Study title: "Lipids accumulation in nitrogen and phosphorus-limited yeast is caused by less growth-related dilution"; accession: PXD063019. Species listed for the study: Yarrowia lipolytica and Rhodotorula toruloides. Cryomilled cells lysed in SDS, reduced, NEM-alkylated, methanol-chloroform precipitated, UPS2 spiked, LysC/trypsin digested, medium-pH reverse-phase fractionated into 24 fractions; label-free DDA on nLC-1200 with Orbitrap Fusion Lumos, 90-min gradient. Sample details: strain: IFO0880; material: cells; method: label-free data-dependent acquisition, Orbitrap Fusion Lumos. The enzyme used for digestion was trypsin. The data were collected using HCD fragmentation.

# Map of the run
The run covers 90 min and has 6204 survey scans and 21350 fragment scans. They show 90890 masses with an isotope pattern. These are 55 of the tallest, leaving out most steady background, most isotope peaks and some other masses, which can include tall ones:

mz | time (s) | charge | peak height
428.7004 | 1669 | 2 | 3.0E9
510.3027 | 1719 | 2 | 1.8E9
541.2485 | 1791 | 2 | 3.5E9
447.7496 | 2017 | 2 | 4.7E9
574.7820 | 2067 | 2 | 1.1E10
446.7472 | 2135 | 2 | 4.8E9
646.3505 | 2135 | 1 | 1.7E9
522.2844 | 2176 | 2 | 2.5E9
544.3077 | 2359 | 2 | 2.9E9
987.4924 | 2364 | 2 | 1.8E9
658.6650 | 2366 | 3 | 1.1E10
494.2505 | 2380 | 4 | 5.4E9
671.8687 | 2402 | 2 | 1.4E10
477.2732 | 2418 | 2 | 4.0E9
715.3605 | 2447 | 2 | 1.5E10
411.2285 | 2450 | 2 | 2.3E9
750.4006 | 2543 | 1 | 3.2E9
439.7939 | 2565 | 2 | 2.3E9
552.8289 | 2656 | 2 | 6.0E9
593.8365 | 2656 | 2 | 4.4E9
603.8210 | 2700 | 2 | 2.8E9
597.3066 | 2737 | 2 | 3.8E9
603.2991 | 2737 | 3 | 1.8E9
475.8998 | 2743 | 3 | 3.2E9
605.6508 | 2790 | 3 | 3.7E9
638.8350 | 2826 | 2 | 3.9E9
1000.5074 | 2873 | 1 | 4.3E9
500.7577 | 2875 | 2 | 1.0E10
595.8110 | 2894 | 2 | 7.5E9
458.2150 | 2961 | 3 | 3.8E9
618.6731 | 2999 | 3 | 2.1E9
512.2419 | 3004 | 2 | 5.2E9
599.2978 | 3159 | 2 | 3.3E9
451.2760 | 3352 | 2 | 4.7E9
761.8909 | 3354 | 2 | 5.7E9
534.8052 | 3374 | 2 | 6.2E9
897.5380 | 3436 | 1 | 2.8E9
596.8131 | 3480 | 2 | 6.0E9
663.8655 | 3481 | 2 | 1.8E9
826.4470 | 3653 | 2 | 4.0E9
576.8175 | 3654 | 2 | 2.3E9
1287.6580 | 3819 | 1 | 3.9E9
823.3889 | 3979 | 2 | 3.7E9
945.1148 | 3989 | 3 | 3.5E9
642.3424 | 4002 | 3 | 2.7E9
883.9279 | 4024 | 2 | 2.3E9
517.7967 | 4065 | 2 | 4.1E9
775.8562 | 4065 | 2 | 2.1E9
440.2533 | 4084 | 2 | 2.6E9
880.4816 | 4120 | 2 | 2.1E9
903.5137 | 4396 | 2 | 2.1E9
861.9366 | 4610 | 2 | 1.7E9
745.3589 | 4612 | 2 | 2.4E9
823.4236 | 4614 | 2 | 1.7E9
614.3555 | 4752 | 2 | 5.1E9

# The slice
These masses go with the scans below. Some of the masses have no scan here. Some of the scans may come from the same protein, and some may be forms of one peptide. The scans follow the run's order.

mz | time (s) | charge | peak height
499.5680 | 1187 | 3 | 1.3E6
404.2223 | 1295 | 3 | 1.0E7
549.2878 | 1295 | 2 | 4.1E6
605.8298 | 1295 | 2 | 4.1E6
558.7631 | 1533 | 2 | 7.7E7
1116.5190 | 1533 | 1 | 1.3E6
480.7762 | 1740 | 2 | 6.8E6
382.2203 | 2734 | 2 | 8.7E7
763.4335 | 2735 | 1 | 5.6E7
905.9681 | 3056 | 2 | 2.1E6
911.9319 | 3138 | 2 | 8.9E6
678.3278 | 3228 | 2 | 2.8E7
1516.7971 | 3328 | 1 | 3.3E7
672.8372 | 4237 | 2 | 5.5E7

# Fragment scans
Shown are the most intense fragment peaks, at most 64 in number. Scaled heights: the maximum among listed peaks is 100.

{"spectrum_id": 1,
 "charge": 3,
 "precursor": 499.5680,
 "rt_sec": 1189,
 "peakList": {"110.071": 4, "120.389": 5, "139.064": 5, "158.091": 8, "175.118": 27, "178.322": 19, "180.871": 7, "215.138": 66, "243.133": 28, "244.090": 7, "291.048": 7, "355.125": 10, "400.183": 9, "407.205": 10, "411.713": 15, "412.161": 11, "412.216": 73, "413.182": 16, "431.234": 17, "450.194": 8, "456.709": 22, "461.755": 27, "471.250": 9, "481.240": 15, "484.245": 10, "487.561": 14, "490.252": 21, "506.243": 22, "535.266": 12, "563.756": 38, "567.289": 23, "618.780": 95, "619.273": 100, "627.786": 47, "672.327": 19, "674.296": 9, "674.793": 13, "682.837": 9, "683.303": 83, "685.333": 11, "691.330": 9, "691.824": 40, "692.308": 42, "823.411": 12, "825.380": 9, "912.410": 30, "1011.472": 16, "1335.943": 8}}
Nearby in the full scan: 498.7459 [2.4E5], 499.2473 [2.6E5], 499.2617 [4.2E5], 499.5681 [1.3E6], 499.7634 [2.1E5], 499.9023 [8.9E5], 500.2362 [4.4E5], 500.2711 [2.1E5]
Ions assigned:
y1 175.118
y3 407.205
y4 535.266
y7 912.410
y7++ 456.709
y8 1011.472
y8++ 506.243
y9++ 563.756
y10++ 627.786
y11++ 692.308
b2 243.133
b7 825.380
y1-NH3 158.091
y10-H2O++ 618.780
y10-NH3++ 619.273
y11-H2O++ 683.303
a2 215.138
immonium H 110.071
Match: LEQDVSH[+15.9949]HQTMR
Confidence: 0.90
Competing matches: LEQDVSHHQTM[+15.9949]R - 0.05
From: Cell polarity protein, Tea1 (FGENESH: predicted gene_5.529, A0A0K3CDX1)

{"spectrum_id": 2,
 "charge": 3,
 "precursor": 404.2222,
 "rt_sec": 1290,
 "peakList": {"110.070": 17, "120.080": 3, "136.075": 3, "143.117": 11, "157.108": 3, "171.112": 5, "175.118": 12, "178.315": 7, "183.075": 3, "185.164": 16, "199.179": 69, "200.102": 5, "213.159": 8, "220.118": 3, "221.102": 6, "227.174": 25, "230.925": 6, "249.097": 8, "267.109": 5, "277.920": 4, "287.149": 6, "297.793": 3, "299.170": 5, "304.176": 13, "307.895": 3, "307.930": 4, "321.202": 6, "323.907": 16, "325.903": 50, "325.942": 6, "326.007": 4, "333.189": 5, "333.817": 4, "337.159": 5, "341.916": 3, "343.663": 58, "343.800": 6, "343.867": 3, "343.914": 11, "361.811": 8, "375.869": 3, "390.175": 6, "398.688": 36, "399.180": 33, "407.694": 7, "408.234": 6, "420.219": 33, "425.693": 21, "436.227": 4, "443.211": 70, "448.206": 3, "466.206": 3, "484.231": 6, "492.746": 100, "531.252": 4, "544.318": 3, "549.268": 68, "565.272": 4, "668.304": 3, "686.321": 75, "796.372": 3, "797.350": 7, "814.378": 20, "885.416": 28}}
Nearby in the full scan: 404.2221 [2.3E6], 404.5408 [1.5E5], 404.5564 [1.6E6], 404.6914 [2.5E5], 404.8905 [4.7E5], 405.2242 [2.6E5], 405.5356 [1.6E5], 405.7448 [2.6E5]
Ions assigned:
y1 175.118
y3 333.189
y4 420.219
y6 686.321
y6++ 343.663
y7 814.378
y7++ 407.694
y8 885.416
y8++ 443.211
y9++ 492.746
b2 227.174
y1-H2O 157.108
y5-H2O 531.252
y6-H2O 668.304
y7-H2O 796.372
y7-NH3 797.350
y7-H2O++ 398.688
y7-NH3++ 399.180
y9-NH3++ 484.231
a2 199.179
VA-CO internal 143.117
VA internal 171.112
LV-CO internal 185.164
AQ internal 200.102
LV internal 213.159
HE-H2O internal 249.097
HE internal 267.109
VAQ internal 299.170
AQH internal 337.159
VAQH internal 436.227
AQHE internal 466.206
immonium H 110.070
Match: LLVAQHESSAR
Confidence: 0.99
From: Cell polarity protein, Tea1 (FGENESH: predicted gene_5.529, A0A0K3CDX1)

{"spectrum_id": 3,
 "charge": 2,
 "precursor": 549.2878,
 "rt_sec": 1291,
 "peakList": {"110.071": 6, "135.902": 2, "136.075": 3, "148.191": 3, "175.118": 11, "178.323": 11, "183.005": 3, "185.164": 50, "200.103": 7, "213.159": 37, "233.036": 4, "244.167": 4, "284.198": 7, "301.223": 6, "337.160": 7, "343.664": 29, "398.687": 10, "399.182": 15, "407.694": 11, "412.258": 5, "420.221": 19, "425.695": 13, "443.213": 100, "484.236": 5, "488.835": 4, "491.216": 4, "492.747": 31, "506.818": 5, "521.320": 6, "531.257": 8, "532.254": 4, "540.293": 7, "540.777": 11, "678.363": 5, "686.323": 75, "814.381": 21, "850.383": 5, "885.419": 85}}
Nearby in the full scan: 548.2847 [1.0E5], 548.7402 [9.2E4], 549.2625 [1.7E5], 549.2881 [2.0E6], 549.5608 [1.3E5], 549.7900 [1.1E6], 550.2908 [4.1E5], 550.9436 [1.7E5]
Compared with scan 2, the neutral mass is about 113.08 Da lighter. The two peak together, so the shorter may have broken off the longer in the ion source. Recurring here: that scan's y4, y6, y6++, y7, y7++, y8, y8++ and y9++.
Ions assigned:
y1 175.118
y4 420.221
y6 686.323
y6++ 343.664
y7 814.381
y7++ 407.694
y8 885.419
y8++ 443.213
y9++ 492.747
b2 213.159
b3 284.198
b4 412.258
b6 678.363
y5-H2O 531.257
y7-H2O++ 398.687
y7-NH3++ 399.182
y9-NH3++ 484.236
a2 185.164
p-NH3++ 540.777
AQ internal 200.103
AQH internal 337.160
immonium H 110.071
Match: LVAQHESSAR
Confidence: 0.99
From: Cell polarity protein, Tea1 (FGENESH: predicted gene_5.529, A0A0K3CDX1)

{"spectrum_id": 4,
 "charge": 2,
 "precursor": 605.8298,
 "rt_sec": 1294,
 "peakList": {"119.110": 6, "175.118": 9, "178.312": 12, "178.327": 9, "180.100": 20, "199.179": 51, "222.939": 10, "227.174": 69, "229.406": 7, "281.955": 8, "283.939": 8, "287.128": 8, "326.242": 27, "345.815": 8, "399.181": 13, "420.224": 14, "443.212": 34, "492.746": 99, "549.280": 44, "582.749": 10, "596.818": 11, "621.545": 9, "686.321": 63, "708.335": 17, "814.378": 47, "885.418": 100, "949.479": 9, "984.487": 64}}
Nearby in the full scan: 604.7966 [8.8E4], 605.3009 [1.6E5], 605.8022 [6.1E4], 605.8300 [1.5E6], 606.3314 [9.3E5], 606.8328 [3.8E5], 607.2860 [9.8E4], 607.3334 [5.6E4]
Same neutral mass as scan 2, at another charge and at about the same time. The peaks in common include scan 2's b2, y1, y4, y6, y7, y8, y8++ and y9++.
Ions assigned:
y1 175.118
y4 420.224
y6 686.321
y7 814.378
y8 885.418
y8++ 443.212
y9 984.487
y9++ 492.746
y10++ 549.280
b2 227.174
b3 326.242
y7-NH3++ 399.181
a2 199.179
p-H2O++ 596.818
Match: LLVAQHESSAR
Confidence: 0.99
From: Cell polarity protein, Tea1 (FGENESH: predicted gene_5.529, A0A0K3CDX1)

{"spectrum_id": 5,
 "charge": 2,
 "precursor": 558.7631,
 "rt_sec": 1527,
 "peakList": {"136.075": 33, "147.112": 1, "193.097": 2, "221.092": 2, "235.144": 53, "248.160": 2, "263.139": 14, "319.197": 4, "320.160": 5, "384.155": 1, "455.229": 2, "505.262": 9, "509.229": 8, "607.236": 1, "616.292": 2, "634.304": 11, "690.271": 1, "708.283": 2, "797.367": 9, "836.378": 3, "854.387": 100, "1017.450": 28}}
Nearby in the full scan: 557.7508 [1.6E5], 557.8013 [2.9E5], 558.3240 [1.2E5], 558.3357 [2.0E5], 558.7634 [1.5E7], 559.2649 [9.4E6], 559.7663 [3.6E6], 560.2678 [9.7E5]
Ions assigned:
y1 147.112
y2 248.160
y3 319.197
y5 505.262
y6 634.304
y7 797.367
y8 854.387
y9 1017.450
y9++ 509.229
b2 263.139
b3 320.160
y6-H2O 616.292
y8-H2O 836.378
a2 235.144
YG-CO internal 193.097
YG internal 221.092
YGY internal 384.155
immonium Y 136.075
Match: VYGYEGEATK
Confidence: 0.99
From: Serine/threonine-protein phosphatase (FGENESH: predicted gene_8.454, A0A0K3CIF2)

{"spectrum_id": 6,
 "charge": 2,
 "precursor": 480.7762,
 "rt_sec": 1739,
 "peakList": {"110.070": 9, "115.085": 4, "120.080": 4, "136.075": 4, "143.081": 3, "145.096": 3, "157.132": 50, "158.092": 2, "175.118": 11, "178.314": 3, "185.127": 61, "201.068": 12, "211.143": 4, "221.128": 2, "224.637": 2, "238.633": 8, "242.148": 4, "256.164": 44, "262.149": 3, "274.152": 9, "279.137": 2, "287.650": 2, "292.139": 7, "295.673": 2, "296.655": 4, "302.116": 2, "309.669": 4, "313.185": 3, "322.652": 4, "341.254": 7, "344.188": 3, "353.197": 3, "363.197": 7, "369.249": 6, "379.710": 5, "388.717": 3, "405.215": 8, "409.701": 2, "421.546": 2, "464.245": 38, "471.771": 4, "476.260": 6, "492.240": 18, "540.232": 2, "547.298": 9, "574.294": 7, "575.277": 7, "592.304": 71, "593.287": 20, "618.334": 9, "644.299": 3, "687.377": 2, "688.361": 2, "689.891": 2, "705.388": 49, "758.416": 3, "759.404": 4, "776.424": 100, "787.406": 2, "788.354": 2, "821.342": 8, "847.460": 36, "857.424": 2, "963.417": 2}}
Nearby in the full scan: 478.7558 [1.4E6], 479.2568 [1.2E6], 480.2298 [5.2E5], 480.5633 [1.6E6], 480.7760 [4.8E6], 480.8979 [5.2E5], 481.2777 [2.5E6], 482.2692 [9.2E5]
Ions assigned:
y1 175.118
y2 262.149
y3 363.197
y4 464.245
y5 592.304
y5++ 296.655
y6 705.388
y6++ 353.197
y7 776.424
y7++ 388.717
y8 847.460
b2 185.127
b3 256.164
b4 369.249
y1-NH3 158.092
y5-H2O 574.294
y5-NH3 575.277
y5-H2O++ 287.650
y6-H2O 687.377
y6-NH3 688.361
y6-H2O++ 344.188
y7-H2O 758.416
y7-NH3 759.404
y7-H2O++ 379.710
a2 157.132
a4 341.254
p-H2O++ 471.771
AA-CO internal 115.085
AA internal 143.081
LQ internal 242.148
ALQ internal 313.185
Match: LAALQTTSR
Confidence: 0.99
From: Cell polarity protein, Tea1 (FGENESH: predicted gene_5.529, A0A0K3CDX1)

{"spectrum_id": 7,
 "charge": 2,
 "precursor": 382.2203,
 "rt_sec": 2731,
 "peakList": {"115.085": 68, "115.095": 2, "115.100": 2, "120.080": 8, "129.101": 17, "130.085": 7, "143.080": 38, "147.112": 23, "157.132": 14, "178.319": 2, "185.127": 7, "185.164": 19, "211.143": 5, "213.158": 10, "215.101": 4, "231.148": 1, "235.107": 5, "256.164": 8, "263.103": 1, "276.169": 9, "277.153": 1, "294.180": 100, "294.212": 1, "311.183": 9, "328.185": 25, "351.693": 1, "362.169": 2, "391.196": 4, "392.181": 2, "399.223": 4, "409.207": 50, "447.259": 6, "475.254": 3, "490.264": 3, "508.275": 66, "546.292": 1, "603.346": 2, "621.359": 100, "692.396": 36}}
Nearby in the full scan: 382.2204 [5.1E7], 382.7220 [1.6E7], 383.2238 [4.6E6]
Ions assigned:
y1 147.112
y2 294.180
y3 409.207
y4 508.275
y5 621.359
y5++ 311.183
y6 692.396
b2 143.080
b3 256.164
y1-H2O 129.101
y1-NH3 130.085
y2-H2O 276.169
y2-NH3 277.153
y3-H2O 391.196
y3-NH3 392.181
y4-H2O 490.264
y5-H2O 603.346
a2 115.085
AL-CO internal 157.132
AL internal 185.127
LV-CO internal 185.164
LV internal 213.158
VD internal 215.101
DF-CO internal 235.107
DF internal 263.103
LVD internal 328.185
VDF internal 362.169
ALVD internal 399.223
LVDF internal 475.254
immonium F 120.080
Match: AALVDFK
Confidence: 0.99
From: Serine/threonine-protein phosphatase (FGENESH: predicted gene_8.454, A0A0K3CIF2)

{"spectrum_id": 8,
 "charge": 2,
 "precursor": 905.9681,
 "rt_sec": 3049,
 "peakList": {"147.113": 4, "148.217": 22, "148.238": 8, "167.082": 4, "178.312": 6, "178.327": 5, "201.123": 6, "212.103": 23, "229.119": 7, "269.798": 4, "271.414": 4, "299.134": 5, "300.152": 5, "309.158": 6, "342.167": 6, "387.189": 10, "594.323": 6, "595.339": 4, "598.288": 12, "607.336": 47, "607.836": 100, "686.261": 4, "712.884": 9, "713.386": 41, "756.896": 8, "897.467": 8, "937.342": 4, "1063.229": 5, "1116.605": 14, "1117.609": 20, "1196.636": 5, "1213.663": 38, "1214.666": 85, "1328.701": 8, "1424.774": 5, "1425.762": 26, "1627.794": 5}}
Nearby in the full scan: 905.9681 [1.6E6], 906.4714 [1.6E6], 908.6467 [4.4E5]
Ions assigned:
y1 147.113
y5 594.323
y10 1116.605
y11 1213.663
y11++ 607.336
y13 1424.774
y13++ 712.884
b2 229.119
b3 300.152
b4 387.189
b6 598.288
y11-NH3 1196.636
a2 201.123
p-NH3++ 897.467
SPN internal 299.134
PNP internal 309.158
Match: IDASPNPPNPTLYQGVK
Confidence: 0.90
From: Serine/threonine-protein phosphatase (FGENESH: predicted gene_8.454, A0A0K3CIF2)

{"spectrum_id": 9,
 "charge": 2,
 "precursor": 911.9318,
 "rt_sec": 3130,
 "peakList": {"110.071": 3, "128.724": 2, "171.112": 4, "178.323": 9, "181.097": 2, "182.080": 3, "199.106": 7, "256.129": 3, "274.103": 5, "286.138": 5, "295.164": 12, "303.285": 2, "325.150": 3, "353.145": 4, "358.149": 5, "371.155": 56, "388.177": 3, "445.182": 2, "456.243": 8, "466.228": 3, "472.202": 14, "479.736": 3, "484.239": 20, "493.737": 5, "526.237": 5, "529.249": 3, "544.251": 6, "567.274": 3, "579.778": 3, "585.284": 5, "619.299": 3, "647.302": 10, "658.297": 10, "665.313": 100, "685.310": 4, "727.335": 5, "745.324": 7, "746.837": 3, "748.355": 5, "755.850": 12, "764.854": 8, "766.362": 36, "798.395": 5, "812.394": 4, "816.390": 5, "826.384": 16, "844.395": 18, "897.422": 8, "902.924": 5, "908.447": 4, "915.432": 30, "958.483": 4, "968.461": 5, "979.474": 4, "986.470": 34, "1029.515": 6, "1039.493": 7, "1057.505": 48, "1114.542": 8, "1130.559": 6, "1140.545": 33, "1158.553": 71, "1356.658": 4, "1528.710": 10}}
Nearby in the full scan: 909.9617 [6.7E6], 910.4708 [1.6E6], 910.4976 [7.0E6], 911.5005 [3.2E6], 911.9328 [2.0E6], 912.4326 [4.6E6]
Ions assigned:
y1 182.080
y2 295.164
y6 665.313
y7 766.362
y10 979.474
b3 358.149
b4 445.182
b5 544.251
b6 658.297
b7 745.324
b8 844.395
b9 915.432
b10 986.470
b10++ 493.737
b11 1057.505
b12 1158.553
b12++ 579.778
b14 1356.658
b16 1528.710
b16++ 764.854
y6-H2O 647.302
y7-H2O 748.355
b5-H2O 526.237
b8-H2O 826.384
b9-H2O 897.422
b10-H2O 968.461
b11-H2O 1039.493
b12-H2O 1140.545
b13-H2O++ 619.299
b16-H2O++ 755.850
b17-H2O++ 812.394
a11 1029.515
a12 1130.559
p-H2O++ 902.924
VA internal 171.112
TP-H2O internal 181.097
TP internal 199.106
PTG internal 256.129
TGD internal 274.103
GDL internal 286.138
PTGD internal 371.155
PTGDL internal 484.239
immonium H 110.071
Match: YGHSVNSVAAATPTGDLY
Confidence: 0.99
From: Cell polarity protein, Tea1 (FGENESH: predicted gene_5.529, A0A0K3CDX1)

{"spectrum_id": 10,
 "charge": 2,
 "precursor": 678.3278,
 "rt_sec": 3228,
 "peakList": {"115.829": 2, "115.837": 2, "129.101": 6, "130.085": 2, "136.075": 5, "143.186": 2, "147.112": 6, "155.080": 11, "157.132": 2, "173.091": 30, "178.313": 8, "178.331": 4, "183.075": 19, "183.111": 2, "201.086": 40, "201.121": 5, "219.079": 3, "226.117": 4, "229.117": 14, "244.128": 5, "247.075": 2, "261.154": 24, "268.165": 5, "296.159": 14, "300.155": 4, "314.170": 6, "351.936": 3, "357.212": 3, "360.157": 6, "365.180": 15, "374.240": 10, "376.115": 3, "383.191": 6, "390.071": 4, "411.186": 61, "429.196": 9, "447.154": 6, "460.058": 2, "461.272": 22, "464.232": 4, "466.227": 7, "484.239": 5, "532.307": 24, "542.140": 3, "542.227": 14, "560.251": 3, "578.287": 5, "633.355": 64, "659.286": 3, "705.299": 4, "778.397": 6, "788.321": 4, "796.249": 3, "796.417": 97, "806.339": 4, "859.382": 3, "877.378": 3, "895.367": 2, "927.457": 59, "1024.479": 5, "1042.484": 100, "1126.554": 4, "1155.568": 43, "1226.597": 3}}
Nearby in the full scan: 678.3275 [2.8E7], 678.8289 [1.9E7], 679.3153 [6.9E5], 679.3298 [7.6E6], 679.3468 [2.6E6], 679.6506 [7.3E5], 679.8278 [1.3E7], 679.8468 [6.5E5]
Ions assigned:
y1 147.112
y2 261.154
y3 374.240
y4 461.272
y5 532.307
y6 633.355
y7 796.417
y8 927.457
y8++ 464.232
y9 1042.484
y10 1155.568
y10++ 578.287
y11 1226.597
b2 201.086
b3 314.170
b4 429.196
y1-H2O 129.101
y1-NH3 130.085
y2-NH3 244.128
y3-NH3 357.212
y9-H2O 1024.479
b2-H2O 183.075
b3-H2O 296.159
b4-H2O 411.186
b5-H2O 542.227
b7-H2O 806.339
b8-H2O 877.378
a2 173.091
SL-H2O internal 183.111
SL internal 201.121
DM-CO internal 219.079
LD internal 229.117
DM internal 247.075
ALD internal 300.155
LDM internal 360.157
immonium Y 136.075
Match: EALDMYTASLNK
Confidence: 0.99
From: Serine/threonine-protein phosphatase (FGENESH: predicted gene_8.454, A0A0K3CIF2)

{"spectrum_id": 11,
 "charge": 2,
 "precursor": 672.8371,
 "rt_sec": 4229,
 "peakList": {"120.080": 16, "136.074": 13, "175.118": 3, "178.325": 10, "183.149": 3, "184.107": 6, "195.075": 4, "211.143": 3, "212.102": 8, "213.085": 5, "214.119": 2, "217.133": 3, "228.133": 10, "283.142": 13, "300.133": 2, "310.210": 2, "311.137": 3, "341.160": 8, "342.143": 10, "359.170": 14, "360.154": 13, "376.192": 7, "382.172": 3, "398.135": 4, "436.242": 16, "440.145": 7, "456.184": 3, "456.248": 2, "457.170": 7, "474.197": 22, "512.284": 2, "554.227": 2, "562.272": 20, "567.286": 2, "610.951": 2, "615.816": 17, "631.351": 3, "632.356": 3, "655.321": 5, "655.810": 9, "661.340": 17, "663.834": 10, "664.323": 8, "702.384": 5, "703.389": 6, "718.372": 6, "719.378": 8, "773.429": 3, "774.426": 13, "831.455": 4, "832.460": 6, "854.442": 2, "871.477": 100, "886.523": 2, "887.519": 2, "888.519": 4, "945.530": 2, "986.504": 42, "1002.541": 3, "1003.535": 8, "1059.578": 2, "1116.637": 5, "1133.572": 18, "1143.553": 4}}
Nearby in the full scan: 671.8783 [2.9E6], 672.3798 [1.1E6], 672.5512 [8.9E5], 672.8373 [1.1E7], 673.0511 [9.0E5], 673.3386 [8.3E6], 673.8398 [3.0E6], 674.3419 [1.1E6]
Ions assigned:
y1 175.118
y3 376.192
y4 562.272
y5 661.340
y6 774.426
y7 871.477
y7++ 436.242
y8 986.504
y9 1133.572
y9++ 567.286
y10++ 615.816
b2 212.102
b3 359.170
b4 474.197
y7-NH3 854.442
b2-NH3 195.075
b3-H2O 341.160
b3-NH3 342.143
b4-H2O 456.184
b4-NH3 457.170
b5-NH3 554.227
a2 184.107
p-H2O++ 663.834
p-NH3++ 664.323
PI-CO internal 183.149
PI internal 211.143
DP internal 213.085
PIV internal 310.210
PFD internal 360.154
immonium F 120.080
Match: NPFDPIVWSNR
Confidence: 0.99
From: Serine/threonine-protein phosphatase (FGENESH: predicted gene_8.454, A0A0K3CIF2)
Apparently also in the isolation window: LNLDLAAATNGLR (2+, m/z 671.38): b2 228.133, b4 456.248, y6 631.351, y7 702.384, y8 773.429

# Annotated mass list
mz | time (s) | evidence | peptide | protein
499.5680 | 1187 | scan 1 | LEQDVSH[+15.9949]HQTMR (site uncertain) | Cell polarity protein, Tea1 (A0A0K3CDX1)
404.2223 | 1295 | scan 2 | LLVAQHESSAR | Cell polarity protein, Tea1 (A0A0K3CDX1)
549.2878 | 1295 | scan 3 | LVAQHESSAR | Cell polarity protein, Tea1 (A0A0K3CDX1)
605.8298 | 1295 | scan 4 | LLVAQHESSAR | Cell polarity protein, Tea1 (A0A0K3CDX1)
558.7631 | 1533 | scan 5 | VYGYEGEATK | Serine/threonine-protein phosphatase (A0A0K3CIF2)
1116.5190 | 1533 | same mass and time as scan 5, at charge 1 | VYGYEGEATK | Serine/threonine-protein phosphatase (A0A0K3CIF2)
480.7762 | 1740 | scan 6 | LAALQTTSR | Cell polarity protein, Tea1 (A0A0K3CDX1)
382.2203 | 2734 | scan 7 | AALVDFK | Serine/threonine-protein phosphatase (A0A0K3CIF2)
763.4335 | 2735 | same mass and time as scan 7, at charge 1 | AALVDFK | Serine/threonine-protein phosphatase (A0A0K3CIF2)
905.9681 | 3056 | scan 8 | IDASPNPPNPTLYQGVK | Serine/threonine-protein phosphatase (A0A0K3CIF2)
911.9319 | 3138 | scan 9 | YGHSVNSVAAATPTGDLY | Cell polarity protein, Tea1 (A0A0K3CDX1)
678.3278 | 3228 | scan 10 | EALDMYTASLNK | Serine/threonine-protein phosphatase (A0A0K3CIF2)
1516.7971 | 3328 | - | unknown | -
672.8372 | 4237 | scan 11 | NPFDPIVWSNR | Serine/threonine-protein phosphatase (A0A0K3CIF2)

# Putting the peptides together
- Scans 1, 2, 3, 4, 6 and 9: 5 peptides of Cell polarity protein, Tea1 (FGENESH: predicted gene_5.529, A0A0K3CDX1). These scans cover residues 160-177, 880-891, 940-948 and 1156-1166 of its 1533 residues.
- Scans 5, 7, 8, 10 and 11: 5 peptides of Serine/threonine-protein phosphatase (FGENESH: predicted gene_8.454, A0A0K3CIF2). These scans cover residues 91-113, 159-165, 361-370 and 401-417 of its 571 residues.